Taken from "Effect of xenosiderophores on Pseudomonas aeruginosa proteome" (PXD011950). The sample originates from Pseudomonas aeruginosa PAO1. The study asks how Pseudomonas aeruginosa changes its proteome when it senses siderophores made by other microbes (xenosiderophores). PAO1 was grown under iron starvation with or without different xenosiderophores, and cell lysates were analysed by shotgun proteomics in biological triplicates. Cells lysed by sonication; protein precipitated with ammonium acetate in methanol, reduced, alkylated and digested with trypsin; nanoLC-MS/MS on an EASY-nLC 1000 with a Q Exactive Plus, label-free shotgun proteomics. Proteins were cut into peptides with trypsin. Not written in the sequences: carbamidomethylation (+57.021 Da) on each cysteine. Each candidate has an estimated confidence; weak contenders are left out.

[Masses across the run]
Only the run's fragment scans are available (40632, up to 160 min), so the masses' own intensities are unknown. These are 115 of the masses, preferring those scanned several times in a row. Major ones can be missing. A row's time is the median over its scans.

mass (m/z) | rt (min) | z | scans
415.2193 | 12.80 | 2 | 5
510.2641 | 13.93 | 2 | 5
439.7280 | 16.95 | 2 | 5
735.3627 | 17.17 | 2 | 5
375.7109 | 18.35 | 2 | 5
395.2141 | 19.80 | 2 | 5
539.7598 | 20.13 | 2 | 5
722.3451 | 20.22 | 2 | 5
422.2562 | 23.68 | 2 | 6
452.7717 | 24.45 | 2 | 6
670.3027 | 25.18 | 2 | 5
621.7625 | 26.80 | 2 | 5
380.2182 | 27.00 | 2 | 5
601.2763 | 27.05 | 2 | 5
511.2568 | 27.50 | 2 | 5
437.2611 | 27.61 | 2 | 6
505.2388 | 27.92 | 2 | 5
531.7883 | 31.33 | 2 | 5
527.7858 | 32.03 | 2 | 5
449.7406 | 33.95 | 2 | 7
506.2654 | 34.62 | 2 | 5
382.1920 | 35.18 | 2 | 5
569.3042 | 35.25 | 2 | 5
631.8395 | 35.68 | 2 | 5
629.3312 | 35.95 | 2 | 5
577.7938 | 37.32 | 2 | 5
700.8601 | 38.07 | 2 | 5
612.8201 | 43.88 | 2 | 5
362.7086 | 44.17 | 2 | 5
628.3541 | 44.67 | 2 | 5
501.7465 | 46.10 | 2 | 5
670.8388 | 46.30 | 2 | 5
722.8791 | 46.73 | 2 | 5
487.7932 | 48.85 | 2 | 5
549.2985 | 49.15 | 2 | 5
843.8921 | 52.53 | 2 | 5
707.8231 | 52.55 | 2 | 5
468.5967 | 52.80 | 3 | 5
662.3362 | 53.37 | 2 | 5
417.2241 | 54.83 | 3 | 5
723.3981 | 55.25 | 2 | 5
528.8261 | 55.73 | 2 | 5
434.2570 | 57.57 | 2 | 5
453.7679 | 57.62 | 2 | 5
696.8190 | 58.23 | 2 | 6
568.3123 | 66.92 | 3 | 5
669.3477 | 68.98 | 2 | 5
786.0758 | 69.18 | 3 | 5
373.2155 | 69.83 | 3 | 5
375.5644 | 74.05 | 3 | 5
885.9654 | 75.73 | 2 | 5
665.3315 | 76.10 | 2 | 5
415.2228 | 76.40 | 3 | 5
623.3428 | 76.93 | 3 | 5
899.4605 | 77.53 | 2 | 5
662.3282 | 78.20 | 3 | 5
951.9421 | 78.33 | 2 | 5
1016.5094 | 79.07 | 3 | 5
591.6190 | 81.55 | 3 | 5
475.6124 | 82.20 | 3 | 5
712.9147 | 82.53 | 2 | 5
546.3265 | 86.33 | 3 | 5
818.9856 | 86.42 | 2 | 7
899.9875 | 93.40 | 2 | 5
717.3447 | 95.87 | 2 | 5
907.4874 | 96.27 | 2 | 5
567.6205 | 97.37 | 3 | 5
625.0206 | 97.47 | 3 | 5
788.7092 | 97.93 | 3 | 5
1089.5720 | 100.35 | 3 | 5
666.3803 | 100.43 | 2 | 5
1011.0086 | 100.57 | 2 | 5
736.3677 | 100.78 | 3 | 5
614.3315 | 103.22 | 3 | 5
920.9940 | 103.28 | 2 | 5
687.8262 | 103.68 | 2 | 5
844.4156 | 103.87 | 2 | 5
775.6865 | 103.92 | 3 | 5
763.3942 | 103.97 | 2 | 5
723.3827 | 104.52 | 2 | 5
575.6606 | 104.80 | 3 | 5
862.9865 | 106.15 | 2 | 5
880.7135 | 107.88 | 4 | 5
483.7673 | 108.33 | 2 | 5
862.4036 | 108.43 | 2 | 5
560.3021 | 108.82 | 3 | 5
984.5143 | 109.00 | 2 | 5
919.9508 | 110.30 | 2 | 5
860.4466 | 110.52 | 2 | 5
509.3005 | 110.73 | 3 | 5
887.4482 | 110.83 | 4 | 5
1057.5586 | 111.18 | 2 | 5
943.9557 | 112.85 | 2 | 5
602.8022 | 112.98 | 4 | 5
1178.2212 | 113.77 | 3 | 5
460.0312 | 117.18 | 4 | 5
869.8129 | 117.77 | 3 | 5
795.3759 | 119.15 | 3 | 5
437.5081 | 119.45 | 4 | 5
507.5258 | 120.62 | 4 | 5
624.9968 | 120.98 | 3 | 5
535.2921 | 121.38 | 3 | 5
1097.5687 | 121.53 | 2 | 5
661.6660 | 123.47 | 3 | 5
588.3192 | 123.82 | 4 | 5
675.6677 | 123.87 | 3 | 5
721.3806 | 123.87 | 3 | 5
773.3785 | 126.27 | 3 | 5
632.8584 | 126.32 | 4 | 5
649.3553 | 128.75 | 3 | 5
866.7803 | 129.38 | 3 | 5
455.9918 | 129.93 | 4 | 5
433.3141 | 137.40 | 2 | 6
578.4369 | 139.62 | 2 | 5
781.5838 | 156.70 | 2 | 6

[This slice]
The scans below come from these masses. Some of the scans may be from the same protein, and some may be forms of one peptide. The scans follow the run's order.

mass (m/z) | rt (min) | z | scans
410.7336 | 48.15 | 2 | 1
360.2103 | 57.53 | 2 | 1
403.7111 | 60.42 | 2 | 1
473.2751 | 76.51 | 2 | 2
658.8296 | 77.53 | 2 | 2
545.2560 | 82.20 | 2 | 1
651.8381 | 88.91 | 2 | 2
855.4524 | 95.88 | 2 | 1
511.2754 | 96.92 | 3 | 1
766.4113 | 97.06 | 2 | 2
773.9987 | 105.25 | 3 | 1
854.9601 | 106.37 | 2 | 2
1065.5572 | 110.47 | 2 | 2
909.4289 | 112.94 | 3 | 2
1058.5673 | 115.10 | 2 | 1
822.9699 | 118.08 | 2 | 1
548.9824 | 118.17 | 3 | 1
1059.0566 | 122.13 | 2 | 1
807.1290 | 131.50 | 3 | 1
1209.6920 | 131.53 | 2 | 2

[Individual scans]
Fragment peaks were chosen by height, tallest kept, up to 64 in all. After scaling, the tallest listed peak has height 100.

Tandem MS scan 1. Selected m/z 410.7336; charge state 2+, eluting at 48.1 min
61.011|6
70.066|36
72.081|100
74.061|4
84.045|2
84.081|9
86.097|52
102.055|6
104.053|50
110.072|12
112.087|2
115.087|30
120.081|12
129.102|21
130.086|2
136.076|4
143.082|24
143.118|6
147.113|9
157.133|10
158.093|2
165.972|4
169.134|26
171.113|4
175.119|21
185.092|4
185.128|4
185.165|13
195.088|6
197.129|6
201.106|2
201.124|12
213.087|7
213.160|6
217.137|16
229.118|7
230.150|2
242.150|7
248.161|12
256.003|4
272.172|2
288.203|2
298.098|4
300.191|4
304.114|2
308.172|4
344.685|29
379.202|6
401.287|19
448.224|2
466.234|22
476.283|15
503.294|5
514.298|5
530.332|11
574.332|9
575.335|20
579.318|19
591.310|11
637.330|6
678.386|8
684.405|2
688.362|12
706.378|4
Fragment ions:
72.081,imm. V
86.097,imm. L/I
104.053,imm. M
115.087,a(2)
143.082,b(2)
466.234,y(4)
129.102,y(1)-18
579.318,y(5)
185.165,int. VI-28
248.161,y(2)
201.124,int. IS
84.081,imm. K-17
147.113,y(1)
678.386,y(6)
242.150,b(3)
379.202,y(3)
213.160,int. VI
143.118,int. AV-28
300.191,int. VIS
74.061,imm. T
171.113,int. AV
448.224,y(4)-18
130.086,y(1)-17
230.150,y(2)-18
Leading candidate: AAVISMTK
Estimated confidence: almost certain, 99%
Protein: Probable short-chain dehydrogenase (PA1828, Q9I2R7)

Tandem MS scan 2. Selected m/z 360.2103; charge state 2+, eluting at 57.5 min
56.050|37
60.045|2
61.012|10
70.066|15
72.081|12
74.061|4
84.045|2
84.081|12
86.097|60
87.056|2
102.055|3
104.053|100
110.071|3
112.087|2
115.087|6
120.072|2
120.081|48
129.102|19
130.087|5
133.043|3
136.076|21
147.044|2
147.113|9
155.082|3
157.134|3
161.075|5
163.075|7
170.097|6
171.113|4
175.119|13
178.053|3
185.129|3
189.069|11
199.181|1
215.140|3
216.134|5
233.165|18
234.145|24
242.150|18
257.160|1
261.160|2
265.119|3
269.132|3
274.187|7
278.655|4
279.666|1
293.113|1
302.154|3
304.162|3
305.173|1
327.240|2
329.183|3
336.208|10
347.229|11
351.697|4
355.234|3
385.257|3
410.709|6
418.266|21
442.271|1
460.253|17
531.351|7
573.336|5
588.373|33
Fragment ions:
104.053,imm. M
86.097,imm. L/I
588.373,y(6)
234.145,y(2)
418.266,y(4)
129.102,y(1)-18
242.150,int. GIA
84.081,imm. K-17
189.069,b(2)
347.229,y(3)
147.113,y(1)
531.351,y(5)
216.134,y(2)-18
130.087,y(1)-17
161.075,a(2)
171.113,int. GI
351.697,precursor-17^2+
302.154,b(3)
157.134,int. IA-28
185.129,int. IA
355.234,int. GIAL
60.045,imm. S
Leading candidate: MGIALSK
Estimated confidence: almost certain, 99%
Protein: Elongation factor G 2 (fusB, Q9I244)

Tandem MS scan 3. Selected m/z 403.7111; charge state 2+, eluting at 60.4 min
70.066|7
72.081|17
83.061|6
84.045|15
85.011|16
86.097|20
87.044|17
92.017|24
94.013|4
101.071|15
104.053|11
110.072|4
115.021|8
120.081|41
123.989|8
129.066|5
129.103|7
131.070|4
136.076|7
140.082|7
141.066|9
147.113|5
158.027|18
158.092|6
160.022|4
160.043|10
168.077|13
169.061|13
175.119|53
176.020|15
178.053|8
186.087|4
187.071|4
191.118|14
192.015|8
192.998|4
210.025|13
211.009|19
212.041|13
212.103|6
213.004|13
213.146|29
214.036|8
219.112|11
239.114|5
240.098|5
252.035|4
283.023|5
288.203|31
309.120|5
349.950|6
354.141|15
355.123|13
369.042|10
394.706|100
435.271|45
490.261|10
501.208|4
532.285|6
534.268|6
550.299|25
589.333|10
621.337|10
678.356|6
Fragment ions:
394.706,precursor-18^2+
175.119,y(1)
435.271,y(3)
120.081,imm. F
288.203,y(2)
550.299,y(4)
86.097,imm. L/I
101.071,a(1)
84.045,imm. Q-17
354.141,b(4)-18
168.077,b(2)-18
355.123,b(4)-17
169.061,b(2)-17
621.337,y(5)
532.285,y(4)-18
158.092,a(2)
678.356,y(6)
240.098,b(3)-17
129.066,int. GA
239.114,b(3)-18
187.071,int. AD
186.087,b(2)
501.208,b(5)-18
Leading candidate: QGADFLR
Estimated confidence: almost certain, 99%
Protein: Elongation factor G 2 (fusB, Q9I244)

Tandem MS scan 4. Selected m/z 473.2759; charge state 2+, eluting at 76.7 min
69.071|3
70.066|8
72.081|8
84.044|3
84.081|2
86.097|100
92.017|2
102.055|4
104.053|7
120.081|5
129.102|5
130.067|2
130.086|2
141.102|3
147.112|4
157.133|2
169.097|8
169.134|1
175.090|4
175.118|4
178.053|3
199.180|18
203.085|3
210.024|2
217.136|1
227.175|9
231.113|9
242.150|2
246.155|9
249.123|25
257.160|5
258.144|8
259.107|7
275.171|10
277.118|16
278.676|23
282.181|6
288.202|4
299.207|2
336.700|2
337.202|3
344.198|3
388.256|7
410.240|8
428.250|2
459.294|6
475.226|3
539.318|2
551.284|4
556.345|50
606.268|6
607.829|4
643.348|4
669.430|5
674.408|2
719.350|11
Fragment ions:
86.097,imm. L/I
556.345,y(5)
249.123,a(2)
278.676,y(5)^2+
277.118,b(2)
275.171,y(2)
410.240,int. PAIQ
70.066,imm. P
258.144,y(2)-17
169.097,int. PA
388.256,y(3)
259.107,b(2)-18
282.181,int. IPA
459.294,y(4)
120.081,imm. F
257.160,y(2)-18
669.430,y(6)
129.102,y(1)-18
147.112,y(1)
102.055,a(1)
84.044,imm. E-18
141.102,int. PA-28
130.086,y(1)-17
84.081,imm. K-17
539.318,y(5)-17
242.150,int. IQ
Leading candidate: EFIPAIQK
Estimated confidence: almost certain, 99%
Protein: Elongation factor G 2 (fusB, Q9I244)

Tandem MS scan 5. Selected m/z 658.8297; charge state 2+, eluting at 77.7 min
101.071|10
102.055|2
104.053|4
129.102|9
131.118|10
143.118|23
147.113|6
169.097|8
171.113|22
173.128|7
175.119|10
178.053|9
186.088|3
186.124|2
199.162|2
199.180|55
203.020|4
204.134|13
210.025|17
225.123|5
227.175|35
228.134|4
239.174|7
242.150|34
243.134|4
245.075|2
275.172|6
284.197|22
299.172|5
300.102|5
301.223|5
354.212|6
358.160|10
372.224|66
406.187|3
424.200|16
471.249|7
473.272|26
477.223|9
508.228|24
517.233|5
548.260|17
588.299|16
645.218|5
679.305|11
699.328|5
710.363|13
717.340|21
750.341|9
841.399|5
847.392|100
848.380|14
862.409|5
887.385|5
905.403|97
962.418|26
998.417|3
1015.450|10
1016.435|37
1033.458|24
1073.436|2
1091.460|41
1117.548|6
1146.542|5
Fragment ions:
905.403,y(9)
372.224,y(4)
199.180,int. LI-28
1016.435,y(10)-17
227.175,int. LI
242.150,int. IQ
473.272,y(5)
1033.458,y(10)
508.228,y(10)-18^2+
143.118,a(2)
284.197,b(3)
171.113,b(2)
717.340,y(7)
588.299,y(6)
848.380,y(8)
204.134,y(2)
101.071,imm. Q
1015.450,y(10)-18
129.102,y(1)-18
169.097,int. PA
275.172,y(3)
147.113,y(1)
354.212,y(4)-18
299.172,int. IQG
1146.542,y(11)
699.328,y(7)-18
517.233,y(10)^2+
887.385,y(9)-18
104.053,imm. M
186.088,int. QG
102.055,imm. E
245.075,int. ED
186.124,y(2)-18
Leading candidate: GLIQGMEDTPAGK
Estimated confidence: almost certain, 99%
Protein: Elongation factor G 2 (fusB, Q9I244)

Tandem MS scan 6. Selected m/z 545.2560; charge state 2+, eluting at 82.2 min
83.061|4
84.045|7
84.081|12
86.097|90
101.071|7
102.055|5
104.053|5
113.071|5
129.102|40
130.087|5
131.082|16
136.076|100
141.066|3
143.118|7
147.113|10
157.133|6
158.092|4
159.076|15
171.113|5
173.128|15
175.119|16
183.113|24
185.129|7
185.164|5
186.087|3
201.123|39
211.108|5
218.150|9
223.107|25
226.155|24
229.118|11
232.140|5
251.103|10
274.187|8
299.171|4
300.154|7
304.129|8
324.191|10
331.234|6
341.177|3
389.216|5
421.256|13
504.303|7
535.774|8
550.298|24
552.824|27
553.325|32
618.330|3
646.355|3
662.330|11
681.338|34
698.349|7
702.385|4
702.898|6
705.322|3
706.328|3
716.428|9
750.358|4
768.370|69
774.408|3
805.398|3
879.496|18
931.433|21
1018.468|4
Fragment ions:
136.076,imm. Y
768.370,y(6)
681.338,y(5)
550.298,y(4)
931.433,y(7)
175.119,y(1)
131.082,a(2)
159.076,b(2)
421.256,y(3)
274.187,y(2)
304.129,b(3)-18
84.045,imm. E-18
102.055,imm. E
104.053,imm. M
1018.468,y(8)
158.092,y(1)-17
750.358,y(6)-18
141.066,b(2)-18
Leading candidate: ASYSMEFVR
Estimated confidence: almost certain, 99%
Protein: Elongation factor G 2 (fusB, Q9I244)

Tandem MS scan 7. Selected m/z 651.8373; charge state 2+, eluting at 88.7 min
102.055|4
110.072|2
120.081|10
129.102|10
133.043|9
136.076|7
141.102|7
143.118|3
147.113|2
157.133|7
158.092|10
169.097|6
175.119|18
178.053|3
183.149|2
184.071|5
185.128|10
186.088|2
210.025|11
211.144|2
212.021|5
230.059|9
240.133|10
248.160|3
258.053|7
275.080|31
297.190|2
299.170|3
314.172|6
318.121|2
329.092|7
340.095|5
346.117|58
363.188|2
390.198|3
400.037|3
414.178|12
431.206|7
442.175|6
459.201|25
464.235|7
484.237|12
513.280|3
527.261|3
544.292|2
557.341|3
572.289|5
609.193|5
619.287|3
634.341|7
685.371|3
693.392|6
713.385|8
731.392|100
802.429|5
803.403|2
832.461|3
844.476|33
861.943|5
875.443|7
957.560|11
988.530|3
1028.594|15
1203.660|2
Fragment ions:
731.392,y(7)
346.117,b(3)
844.476,y(8)
275.080,b(2)
459.201,b(4)
1028.594,y(10)
484.237,int. PGLTD
957.560,y(9)
129.102,y(1)-18
158.092,int. NA-28
185.128,int. AL
133.043,a(1)
713.385,y(7)-18
464.235,y(4)
329.092,b(3)-17
258.053,b(2)-17
431.206,a(4)
634.341,y(6)
157.133,int. AL-28
442.175,b(4)-17
572.289,b(5)
248.160,y(2)
299.170,int. NAL
363.188,y(3)
186.088,int. NA
183.149,int. LP-28
147.113,y(1)
544.292,a(5)
211.144,int. LP
318.121,a(3)
Leading candidate: CNALLPGLTDTK
Estimated confidence: almost certain, 99%
Protein: Probable short-chain dehydrogenase (PA1828, Q9I2R7)

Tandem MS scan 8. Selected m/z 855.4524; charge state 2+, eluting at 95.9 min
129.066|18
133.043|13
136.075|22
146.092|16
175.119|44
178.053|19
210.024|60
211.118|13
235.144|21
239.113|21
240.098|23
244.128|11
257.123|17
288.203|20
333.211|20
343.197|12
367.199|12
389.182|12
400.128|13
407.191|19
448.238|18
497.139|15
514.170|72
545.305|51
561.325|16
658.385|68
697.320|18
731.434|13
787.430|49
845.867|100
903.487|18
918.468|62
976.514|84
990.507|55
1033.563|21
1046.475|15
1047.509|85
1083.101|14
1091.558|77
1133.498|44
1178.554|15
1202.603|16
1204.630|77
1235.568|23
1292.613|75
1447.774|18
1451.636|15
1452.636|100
Fragment ions:
1091.558,y(11)
1204.630,y(12)
990.507,y(10)
136.075,imm. Y
235.144,a(2)
333.211,y(3)
407.191,b(4)
1447.774,y(15)
448.238,y(4)
903.487,y(9)
561.325,y(5)
731.434,y(7)
389.182,b(4)-18
244.128,int. SGV
Leading candidate: VYSGVLTSGDAVLN(deam)SVK
Estimated confidence: almost certain, 99%
Protein: Elongation factor G 2 (fusB, Q9I244)

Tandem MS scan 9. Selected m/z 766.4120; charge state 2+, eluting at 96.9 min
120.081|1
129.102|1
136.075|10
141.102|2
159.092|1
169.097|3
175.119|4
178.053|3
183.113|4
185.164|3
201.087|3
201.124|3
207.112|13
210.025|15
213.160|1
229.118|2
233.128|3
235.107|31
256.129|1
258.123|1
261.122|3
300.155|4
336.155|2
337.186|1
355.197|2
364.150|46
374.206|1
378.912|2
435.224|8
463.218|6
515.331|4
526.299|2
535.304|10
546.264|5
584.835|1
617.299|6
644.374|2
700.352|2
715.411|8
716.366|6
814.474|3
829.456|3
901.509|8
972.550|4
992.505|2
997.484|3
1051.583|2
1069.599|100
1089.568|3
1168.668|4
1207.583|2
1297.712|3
Fragment ions:
1069.599,y(11)
364.150,b(3)
235.107,b(2)
207.112,a(2)
136.075,imm. Y
535.304,y(11)^2+
901.509,y(9)
715.411,y(7)
435.224,a(4)
463.218,b(4)
515.331,y(5)
972.550,y(10)
1168.668,y(12)
300.155,int. AEV
175.119,y(1)
201.124,int. EV-28
814.474,y(8)
201.087,int. AE
1297.712,y(13)
169.097,int. PA
141.102,int. PA-28
229.118,int. EV
355.197,int. VPAS
644.374,y(6)
336.155,a(3)
1051.583,y(11)-18
526.299,y(11)-18^2+
584.835,y(12)^2+
256.129,int. PAS
Leading candidate: YAEVPASVAEGIVAR
Estimated confidence: almost certain, 99%
Protein: Elongation factor G 2 (fusB, Q9I244)
Likely co-fragmented peptide: IVDDEKTFTSAPYIVAGNAER (3+), giving b(2) 213.160, y(5) 546.264, y(6) 617.299, b(6) 700.352, y(7) 716.366, y(8) 829.456, y(10) 1089.568, b(11) 1207.583

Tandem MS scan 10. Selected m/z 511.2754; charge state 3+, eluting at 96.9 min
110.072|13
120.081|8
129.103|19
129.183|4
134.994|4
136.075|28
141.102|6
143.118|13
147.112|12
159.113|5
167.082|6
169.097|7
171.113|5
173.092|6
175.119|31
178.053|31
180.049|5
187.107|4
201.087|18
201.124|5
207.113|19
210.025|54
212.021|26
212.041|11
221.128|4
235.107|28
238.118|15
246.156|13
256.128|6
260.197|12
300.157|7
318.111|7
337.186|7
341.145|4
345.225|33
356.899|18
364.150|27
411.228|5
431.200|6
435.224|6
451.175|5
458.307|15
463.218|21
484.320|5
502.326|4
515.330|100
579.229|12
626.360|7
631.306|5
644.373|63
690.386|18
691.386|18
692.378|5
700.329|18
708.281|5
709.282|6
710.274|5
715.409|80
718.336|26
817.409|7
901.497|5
Same neutral mass as scan 9, at another charge and at about the same time. The peaks in common include that scan's b(2), b(3), b(4), y(1), y(5), y(6) and y(7).
Fragment ions:
515.330,y(5)
715.409,y(7)
644.373,y(6)
345.225,y(3)
175.119,y(1)
136.075,imm. Y
235.107,b(2)
364.150,b(3)
718.336,b(7)
463.218,b(4)
207.113,a(2)
201.087,int. AE
700.329,b(7)-18
238.118,int. PAS-18
458.307,y(4)
143.118,int. VA-28
246.156,y(2)
626.360,y(6)-18
817.409,b(8)
169.097,int. PA
300.157,int. AEV
256.128,int. PAS
435.224,a(4)
173.092,int. AE-28
141.102,int. PA-28
171.113,int. VA
159.113,int. SV-28
631.306,b(6)
187.107,int. SV
Leading candidate: YAEVPASVAEGIVAR
Estimated confidence: almost certain, 99%
Protein: Elongation factor G 2 (fusB, Q9I244)

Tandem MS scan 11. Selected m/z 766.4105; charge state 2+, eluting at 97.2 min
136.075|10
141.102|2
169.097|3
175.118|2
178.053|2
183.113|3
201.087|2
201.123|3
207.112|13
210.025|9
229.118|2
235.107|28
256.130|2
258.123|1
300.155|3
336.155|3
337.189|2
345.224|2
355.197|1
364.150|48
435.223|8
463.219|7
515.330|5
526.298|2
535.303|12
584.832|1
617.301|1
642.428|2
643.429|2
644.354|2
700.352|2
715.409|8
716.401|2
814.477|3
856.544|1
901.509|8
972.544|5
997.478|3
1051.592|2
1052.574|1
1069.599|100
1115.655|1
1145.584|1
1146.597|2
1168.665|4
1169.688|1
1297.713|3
The same neutral mass as scan 10, in a different charge state and at about the same time. The peaks in common include that scan's b(2), b(3), b(4), y(1), y(3), y(5) and y(7).
Fragment ions:
1069.599,y(11)
364.150,b(3)
235.107,b(2)
207.112,a(2)
535.303,y(11)^2+
136.075,imm. Y
901.509,y(9)
715.409,y(7)
435.223,a(4)
463.219,b(4)
515.330,y(5)
972.544,y(10)
1168.665,y(12)
300.155,int. AEV
336.155,a(3)
814.477,y(8)
1297.713,y(13)
201.123,int. EV-28
169.097,int. PA
201.087,int. AE
229.118,int. EV
175.118,y(1)
141.102,int. PA-28
526.298,y(11)-18^2+
256.130,int. PAS
345.224,y(3)
1051.592,y(11)-18
1052.574,y(11)-17
584.832,y(12)^2+
355.197,int. VPAS
Leading candidate: YAEVPASVAEGIVAR
Estimated confidence: almost certain, 99%
Protein: Elongation factor G 2 (fusB, Q9I244)

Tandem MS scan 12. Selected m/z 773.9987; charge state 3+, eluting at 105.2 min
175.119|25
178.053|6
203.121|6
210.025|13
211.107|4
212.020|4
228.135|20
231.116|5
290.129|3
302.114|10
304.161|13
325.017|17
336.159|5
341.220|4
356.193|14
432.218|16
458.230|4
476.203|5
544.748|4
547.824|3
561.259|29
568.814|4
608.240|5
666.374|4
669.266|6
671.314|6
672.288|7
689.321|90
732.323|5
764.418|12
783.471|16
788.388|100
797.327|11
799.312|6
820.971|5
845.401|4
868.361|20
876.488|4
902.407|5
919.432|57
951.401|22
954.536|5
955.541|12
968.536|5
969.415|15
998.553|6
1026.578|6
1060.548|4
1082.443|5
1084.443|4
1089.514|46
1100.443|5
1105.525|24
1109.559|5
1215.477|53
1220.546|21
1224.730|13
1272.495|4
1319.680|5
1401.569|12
Fragment ions:
788.388,y(6)
689.321,y(5)
919.432,y(7)
1215.477,b(12)
561.259,y(4)
175.119,y(1)
1105.525,y(8)
951.401,b(10)-18
1220.546,y(9)
228.135,int. VQ
868.361,b(9)
432.218,y(3)
969.415,b(10)
304.161,y(2)
1401.569,b(13)
797.327,b(8)
302.114,int. DW
672.288,y(5)-17
671.314,y(5)-18
203.121,int. MV-28
669.266,b(6)
336.159,y(5)-18^2+
902.407,y(7)-17
608.240,b(12)^2+
1100.443,b(11)
476.203,b(10)-18^2+
1082.443,b(11)-18
231.116,int. MV
544.748,y(8)-17^2+
Leading candidate: MGEVHDGAATMDWMVQEQER
Estimated confidence: almost certain, 99%
Protein: Elongation factor G 2 (fusB, Q9I244)

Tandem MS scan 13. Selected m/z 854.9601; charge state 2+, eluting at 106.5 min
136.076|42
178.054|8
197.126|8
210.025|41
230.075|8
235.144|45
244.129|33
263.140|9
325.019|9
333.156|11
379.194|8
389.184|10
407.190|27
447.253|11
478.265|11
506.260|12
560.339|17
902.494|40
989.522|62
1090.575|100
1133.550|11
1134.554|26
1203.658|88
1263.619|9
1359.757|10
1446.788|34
Compared with scan 8, this peptide measures about 0.98 Da lighter. The peaks in common include scan 8's b(4). Moved by the same mass: scan 8's y(4) to 447.253, y(5) to 560.339, y(9) to 902.494, y(10) to 989.522, y(11) to 1090.575.
Fragment ions:
1090.575,y(11)
1203.658,y(12)
989.522,y(10)
235.144,a(2)
136.076,imm. Y
902.494,y(9)
1446.788,y(15)
244.129,int. SGV
407.190,b(4)
560.339,y(5)
506.260,b(5)
478.265,a(5)
447.253,y(4)
389.184,b(4)-18
1359.757,y(14)
263.140,b(2)
Leading candidate: VYSGVLTSGDAVLNSVK
Estimated confidence: almost certain, 99%
Protein: Elongation factor G 2 (fusB, Q9I244)

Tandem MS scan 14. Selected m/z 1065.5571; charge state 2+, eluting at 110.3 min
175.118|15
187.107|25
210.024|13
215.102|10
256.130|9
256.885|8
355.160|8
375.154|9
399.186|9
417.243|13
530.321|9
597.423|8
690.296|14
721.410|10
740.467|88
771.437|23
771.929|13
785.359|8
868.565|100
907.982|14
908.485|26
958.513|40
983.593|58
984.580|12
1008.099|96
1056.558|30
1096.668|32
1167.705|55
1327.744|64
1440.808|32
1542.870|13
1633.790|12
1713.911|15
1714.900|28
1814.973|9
Fragment ions:
868.565,y(7)
740.467,y(6)
1327.744,y(11)
983.593,y(8)
1167.705,y(10)
958.513,y(17)^2+
1440.808,y(12)
1096.668,y(9)
1056.558,precursor-18^2+
1714.900,y(15) iso1
908.485,y(16)^2+ iso1
187.107,a(2)
771.437,y(13)^2+
175.118,y(1)
1713.911,y(15)
907.982,y(16)^2+
690.296,b(7)
417.243,y(3)
215.102,b(2)
530.321,y(4)
1814.973,y(16)
399.186,b(4)-18
785.359,b(8)-18
Leading candidate: DVTTGDTLCAIDKPIILER
Estimated confidence: almost certain, 99%
Protein: Elongation factor G 2 (fusB, Q9I244)

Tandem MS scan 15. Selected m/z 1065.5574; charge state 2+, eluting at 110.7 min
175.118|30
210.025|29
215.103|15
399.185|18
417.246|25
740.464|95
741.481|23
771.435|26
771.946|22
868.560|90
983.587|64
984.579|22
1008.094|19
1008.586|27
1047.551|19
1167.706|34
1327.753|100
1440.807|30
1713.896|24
The same precursor as scan 14 and at about the same time. Shared peaks include scan 14's y(3), y(6), y(7), y(8), y(10), y(11), y(12) and y(13)^2+.
Fragment ions:
1327.753,y(11)
740.464,y(6)
868.560,y(7)
983.587,y(8)
1167.706,y(10)
175.118,y(1)
1440.807,y(12)
771.435,y(13)^2+
417.246,y(3)
1713.896,b(16)
399.185,b(4)-18
215.103,b(2)
Leading candidate: DVTTGDTLCAIDKPIILER
Estimated confidence: almost certain, 99%
Protein: Elongation factor G 2 (fusB, Q9I244)

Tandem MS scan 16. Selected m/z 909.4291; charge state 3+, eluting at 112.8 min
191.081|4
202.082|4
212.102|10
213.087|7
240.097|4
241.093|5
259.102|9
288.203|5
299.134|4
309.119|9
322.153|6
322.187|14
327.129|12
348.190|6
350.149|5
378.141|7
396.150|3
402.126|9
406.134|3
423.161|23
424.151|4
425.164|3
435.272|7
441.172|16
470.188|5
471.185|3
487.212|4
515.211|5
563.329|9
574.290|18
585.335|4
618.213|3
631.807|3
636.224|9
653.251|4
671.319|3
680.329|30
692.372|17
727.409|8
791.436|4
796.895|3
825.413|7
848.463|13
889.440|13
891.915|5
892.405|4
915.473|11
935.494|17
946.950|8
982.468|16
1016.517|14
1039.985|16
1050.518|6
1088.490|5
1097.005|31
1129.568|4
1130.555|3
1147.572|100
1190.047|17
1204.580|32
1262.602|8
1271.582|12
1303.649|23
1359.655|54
Fragment ions:
1097.005,y(19)^2+
1190.047,y(20)^2+
1039.985,y(18)^2+
982.468,y(17)^2+
889.440,y(15)^2+
1271.582,y(21)^2+
946.950,y(16)^2+
825.413,y(14)^2+
348.190,b(3)
1088.490,y(19)-17^2+
288.203,y(2)
585.335,y(5)
796.895,y(13)^2+
Leading candidate: AIYWNDADQGTSYREEEIPAELR
Estimated confidence: almost certain, 99%
Protein: Elongation factor G 2 (fusB, Q9I244)

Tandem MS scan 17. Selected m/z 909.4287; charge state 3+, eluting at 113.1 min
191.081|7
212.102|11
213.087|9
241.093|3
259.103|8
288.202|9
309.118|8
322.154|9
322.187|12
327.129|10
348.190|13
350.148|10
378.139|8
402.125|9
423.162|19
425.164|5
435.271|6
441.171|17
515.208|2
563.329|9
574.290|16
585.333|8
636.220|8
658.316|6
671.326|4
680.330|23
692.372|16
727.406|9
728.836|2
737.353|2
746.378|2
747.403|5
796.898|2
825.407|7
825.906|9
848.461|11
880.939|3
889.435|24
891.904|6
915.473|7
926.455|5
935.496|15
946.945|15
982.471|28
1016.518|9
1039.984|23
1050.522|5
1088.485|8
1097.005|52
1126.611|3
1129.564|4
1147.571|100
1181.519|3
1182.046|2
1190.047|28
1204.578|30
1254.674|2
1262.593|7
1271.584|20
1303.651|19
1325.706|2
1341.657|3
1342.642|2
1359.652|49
Same precursor as scan 16 and at about the same time. Shared peaks include scan 16's y(14)^2+, y(15)^2+, y(16)^2+, y(17)^2+, y(18)^2+, y(19)^2+, y(20)^2+ and y(21)^2+.
Fragment ions:
1097.005,y(19)^2+
1190.047,y(20)^2+
982.471,y(17)^2+
889.435,y(15)^2+
1039.984,y(18)^2+
1271.584,y(21)^2+
946.945,y(16)^2+
348.190,b(3)
288.202,y(2)
825.906,y(14)^2+ iso1
585.333,y(5)
1088.485,y(19)-17^2+
825.407,y(14)^2+
1181.519,y(20)-17^2+
796.898,y(13)^2+
746.378,y(12)^2+
Leading candidate: AIYWNDADQGTSYREEEIPAELR
Estimated confidence: almost certain, 99%
Protein: Elongation factor G 2 (fusB, Q9I244)

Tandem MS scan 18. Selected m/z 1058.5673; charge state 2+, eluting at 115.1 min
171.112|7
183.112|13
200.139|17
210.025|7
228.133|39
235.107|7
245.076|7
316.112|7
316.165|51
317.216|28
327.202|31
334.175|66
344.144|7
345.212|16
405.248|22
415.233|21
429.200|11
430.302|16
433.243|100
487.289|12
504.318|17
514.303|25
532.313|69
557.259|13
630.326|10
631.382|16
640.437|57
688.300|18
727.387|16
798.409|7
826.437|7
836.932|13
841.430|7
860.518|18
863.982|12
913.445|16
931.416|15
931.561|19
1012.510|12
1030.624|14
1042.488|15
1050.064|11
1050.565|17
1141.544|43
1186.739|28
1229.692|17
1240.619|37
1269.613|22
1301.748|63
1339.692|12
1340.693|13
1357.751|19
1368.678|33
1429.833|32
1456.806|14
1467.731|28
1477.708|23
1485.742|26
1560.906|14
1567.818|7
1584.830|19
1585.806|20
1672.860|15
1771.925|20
Fragment ions:
640.437,y(6)
1186.739,y(12)
317.216,y(3)
931.561,y(9)
860.518,y(8)
688.300,b(6)
1050.565,precursor-17^2+ iso1
430.302,y(4)
1030.624,y(10)
557.259,b(5)
429.200,b(4)
1050.064,precursor-17^2+
171.112,b(2)
Leading candidate: GIEEQMKNGVVAGYPLIGLK
Estimated confidence: highly likely, 85%
Protein: Elongation factor G 1 (fusA, Q9HWD2)

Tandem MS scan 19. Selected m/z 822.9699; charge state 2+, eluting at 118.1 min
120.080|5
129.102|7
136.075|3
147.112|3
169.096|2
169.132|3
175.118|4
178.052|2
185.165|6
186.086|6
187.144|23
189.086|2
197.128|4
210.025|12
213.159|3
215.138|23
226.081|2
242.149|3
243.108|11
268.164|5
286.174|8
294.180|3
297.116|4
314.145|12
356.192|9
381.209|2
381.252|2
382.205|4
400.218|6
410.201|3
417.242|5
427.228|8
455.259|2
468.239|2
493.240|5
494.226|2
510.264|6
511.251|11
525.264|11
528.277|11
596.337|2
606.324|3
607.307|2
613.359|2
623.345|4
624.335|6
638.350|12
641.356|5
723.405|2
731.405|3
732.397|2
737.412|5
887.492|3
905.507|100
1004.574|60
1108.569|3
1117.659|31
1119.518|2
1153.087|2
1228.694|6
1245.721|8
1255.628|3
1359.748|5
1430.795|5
Fragment ions:
905.507,y(9)
1004.574,y(10)
1117.659,y(11)
215.138,b(2)
187.144,a(2)
638.350,y(6)
314.145,int. ANQ
511.251,b(5)-17
243.108,int. NQ
525.264,y(5)
528.277,b(5)
356.192,int. NQI
427.228,int. LANQ
1245.721,y(12)
286.174,b(3)
129.102,y(1)-18
510.264,b(5)-18
624.335,b(6)-17
185.165,int. IV-28
400.218,b(4)
186.086,int. AN
1228.694,y(12)-17
120.080,imm. F
737.412,y(7)
1430.795,y(14)
1359.748,y(13)
641.356,b(6)
268.164,b(3)-18
197.128,b(2)-18
382.205,b(4)-18
623.345,b(6)-18
887.492,y(9)-18
213.159,int. IV
147.112,y(1)
294.180,y(2)
242.149,int. QI
468.239,y(4)
723.405,b(7)-17
455.259,int. NQIV
381.209,y(3)
169.096,int. PA
Leading candidate: TLANQIVPAVLGSSFK
Estimated confidence: almost certain, 99%
Protein: Elongation factor G 2 (fusB, Q9I244)

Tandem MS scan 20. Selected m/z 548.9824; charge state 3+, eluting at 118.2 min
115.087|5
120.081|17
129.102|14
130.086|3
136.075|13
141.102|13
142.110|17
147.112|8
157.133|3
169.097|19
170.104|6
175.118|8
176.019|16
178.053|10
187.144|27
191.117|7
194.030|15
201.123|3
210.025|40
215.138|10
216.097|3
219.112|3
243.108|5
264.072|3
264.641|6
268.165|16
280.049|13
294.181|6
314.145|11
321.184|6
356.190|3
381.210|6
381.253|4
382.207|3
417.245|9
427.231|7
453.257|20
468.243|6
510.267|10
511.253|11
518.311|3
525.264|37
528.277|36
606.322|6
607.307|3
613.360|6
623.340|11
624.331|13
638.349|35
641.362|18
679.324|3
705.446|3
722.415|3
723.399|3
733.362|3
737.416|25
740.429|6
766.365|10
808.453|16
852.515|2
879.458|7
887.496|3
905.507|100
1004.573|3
The same neutral mass as scan 19, at another charge and at about the same time. Shared peaks include scan 19's y(2), y(3), y(4), y(5), y(6), y(7), y(9) and y(10).
Fragment ions:
905.507,y(9)
525.264,y(5)
528.277,b(5)
638.349,y(6)
187.144,a(2)
737.416,y(7)
453.257,y(9)^2+
169.097,int. PA
641.362,b(6)
120.081,imm. F
268.165,b(3)-18
808.453,y(8)
129.102,y(1)-18
624.331,b(6)-17
141.102,int. PA-28
314.145,int. ANQ
511.253,b(5)-17
510.267,b(5)-18
215.138,b(2)
147.112,y(1)
427.231,int. LANQ
740.429,b(7)
468.243,y(4)
613.360,a(6)
381.210,y(3)
294.181,y(2)
243.108,int. NQ
723.399,b(7)-17
1004.573,y(10)
887.496,y(9)-18
722.415,b(7)-18
382.207,b(4)-18
356.190,int. NQI
130.086,y(1)-17
Leading candidate: TLANQIVPAVLGSSFK
Estimated confidence: almost certain, 99%
Protein: Elongation factor G 2 (fusB, Q9I244)

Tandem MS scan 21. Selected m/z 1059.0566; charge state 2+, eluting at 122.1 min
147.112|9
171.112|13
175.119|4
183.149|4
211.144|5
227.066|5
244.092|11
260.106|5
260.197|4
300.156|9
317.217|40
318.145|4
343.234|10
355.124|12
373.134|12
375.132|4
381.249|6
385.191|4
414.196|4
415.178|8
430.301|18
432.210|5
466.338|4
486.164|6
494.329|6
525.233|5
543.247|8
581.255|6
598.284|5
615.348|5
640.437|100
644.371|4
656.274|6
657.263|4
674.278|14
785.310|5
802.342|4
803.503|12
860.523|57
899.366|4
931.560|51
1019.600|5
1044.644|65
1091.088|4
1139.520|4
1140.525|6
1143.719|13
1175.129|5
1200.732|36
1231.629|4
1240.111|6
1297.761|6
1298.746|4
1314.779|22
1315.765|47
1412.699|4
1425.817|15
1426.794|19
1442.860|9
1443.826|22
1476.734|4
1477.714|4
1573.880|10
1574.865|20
Fragment ions:
640.437,y(6)
1044.644,y(10)
860.523,y(8)
931.560,y(9)
1315.765,y(13)
317.217,y(3)
1200.732,y(12)
1443.826,y(14)
1574.865,y(15)
1426.794,y(14)-17
430.301,y(4)
674.278,b(6)
171.112,b(2)
1143.719,y(11)
373.134,int. EDQ
355.124,int. EDQ-18
803.503,y(7)
244.092,int. DQ
147.112,y(1)
300.156,b(3)
415.178,b(4)
543.247,b(5)
381.249,int. PLIG
656.274,b(6)-18
525.233,b(5)-18
211.144,int. PL
785.310,b(7)-17
260.106,int. QM
375.132,int. DQM
657.263,b(6)-17
802.342,b(7)
260.197,y(2)
1298.746,y(13)-17
899.366,b(8)-18
318.145,int. GYP
183.149,int. PL-28
Leading candidate: GIEDQMQN(deam)GVLAGYPLIGLK
Estimated confidence: more likely than not, 70%
Could also be: GIEDQMQN(deam)GVLAGYPLLGLK (less likely, 30%)
Protein: Elongation factor G 2 (fusB, Q9I244)

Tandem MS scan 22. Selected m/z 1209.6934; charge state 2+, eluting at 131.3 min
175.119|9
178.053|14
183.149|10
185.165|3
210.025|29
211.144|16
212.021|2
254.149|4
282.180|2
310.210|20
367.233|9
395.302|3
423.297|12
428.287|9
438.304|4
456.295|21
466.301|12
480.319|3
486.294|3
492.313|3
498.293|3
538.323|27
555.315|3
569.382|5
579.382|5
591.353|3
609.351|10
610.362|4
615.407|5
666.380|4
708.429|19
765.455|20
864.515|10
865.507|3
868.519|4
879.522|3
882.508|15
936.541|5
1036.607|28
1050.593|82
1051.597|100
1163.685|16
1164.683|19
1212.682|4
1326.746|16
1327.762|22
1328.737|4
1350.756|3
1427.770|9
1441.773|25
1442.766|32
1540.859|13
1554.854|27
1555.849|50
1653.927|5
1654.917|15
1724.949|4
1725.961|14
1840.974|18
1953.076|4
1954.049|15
Fragment ions:
1051.597,y(10) iso1
1050.593,y(10)
1555.849,y(14) iso1
1442.766,y(13) iso1
1554.854,y(14)
538.323,int. PLVLD
1441.773,y(13)
456.295,y(4)
310.210,int. VPL
765.455,b(8)
1164.683,y(11) iso1
1163.685,y(11)
1326.746,y(12)
882.508,y(8)
423.297,int. PLVL
466.301,b(5)
864.515,b(9)
175.119,y(1)
367.233,b(4)
569.382,y(5)
1653.927,y(15)
579.382,b(6)
1724.949,y(16)
1953.076,y(18)
254.149,b(3)
1350.756,b(13)-18
282.180,int. LPA
Leading candidate: GVPLVLDAVIDYLPAPSEIPAIR
Estimated confidence: highly likely, 90%
Protein: Elongation factor G 2 (fusB, Q9I244)

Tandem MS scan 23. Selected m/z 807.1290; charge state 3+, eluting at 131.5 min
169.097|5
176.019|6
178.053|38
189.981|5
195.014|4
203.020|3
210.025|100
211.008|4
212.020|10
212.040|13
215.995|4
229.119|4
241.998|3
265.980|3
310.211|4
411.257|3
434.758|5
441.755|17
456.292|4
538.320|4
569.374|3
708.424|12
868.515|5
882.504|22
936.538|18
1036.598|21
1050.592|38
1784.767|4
Fragment ions:
1050.592,y(10)
882.504,y(8)
441.755,y(8)^2+
310.211,int. VPL
538.320,int. PLVLD
456.292,y(4)
569.374,y(5)
Leading candidate: GVPLVLDAVIDYLPAPSEIPAIR selected as M+1
Estimated confidence: about even, 60%
Protein: Elongation factor G 2 (fusB, Q9I244), if the peptide is right

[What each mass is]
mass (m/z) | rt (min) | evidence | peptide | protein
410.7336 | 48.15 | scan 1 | AAVISMTK | Probable short-chain dehydrogenase (Q9I2R7)
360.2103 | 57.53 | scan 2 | MGIALSK | fusB
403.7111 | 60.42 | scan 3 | QGADFLR | fusB
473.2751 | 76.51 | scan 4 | EFIPAIQK | fusB
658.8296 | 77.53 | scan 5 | GLIQGMEDTPAGK | fusB
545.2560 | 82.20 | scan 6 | ASYSMEFVR | fusB
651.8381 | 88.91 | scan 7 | CNALLPGLTDTK | Probable short-chain dehydrogenase (Q9I2R7)
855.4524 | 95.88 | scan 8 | VYSGVLTSGDAVLN(deam)SVK | fusB
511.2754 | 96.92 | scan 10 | YAEVPASVAEGIVAR | fusB
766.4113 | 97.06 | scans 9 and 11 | YAEVPASVAEGIVAR | fusB
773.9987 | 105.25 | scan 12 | MGEVHDGAATMDWMVQEQER | fusB
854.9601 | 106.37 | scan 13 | VYSGVLTSGDAVLNSVK | fusB
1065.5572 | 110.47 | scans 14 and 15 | DVTTGDTLCAIDKPIILER | fusB
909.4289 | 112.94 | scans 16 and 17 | AIYWNDADQGTSYREEEIPAELR | fusB
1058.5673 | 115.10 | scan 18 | GIEEQMKNGVVAGYPLIGLK | fusA
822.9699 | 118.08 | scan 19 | TLANQIVPAVLGSSFK | fusB
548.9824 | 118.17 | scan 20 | TLANQIVPAVLGSSFK | fusB
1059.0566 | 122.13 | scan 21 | GIEDQMQN(deam)GVLAGYPLIGLK (I or L uncertain) | fusB
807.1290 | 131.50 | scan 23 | GVPLVLDAVIDYLPAPSEIPAIR selected as M+1 (uncertain) | fusB, if the peptide is right
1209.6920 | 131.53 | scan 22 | GVPLVLDAVIDYLPAPSEIPAIR | fusB

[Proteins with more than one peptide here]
- Scans 1 and 7: 2 peptides of Probable short-chain dehydrogenase (PA1828, Q9I2R7). These scans cover residues 166-173 and 186-197 of its 255 residues.
- Scans 2, 3, 4, 5, 6, 8, 9, 10, 11, 12, 13, 14, 15, 16, 17, 19, 20, 21 and 22: 13 peptides of Elongation factor G 2 (fusB, Q9I244). These scans cover residues 40-59, 148-154, 191-213, 257-272, 275-297, 339-355, 391-409, 432-438, 546-573, 638-650 and 676-699 of its 702 residues. Scan 23 may belong here too.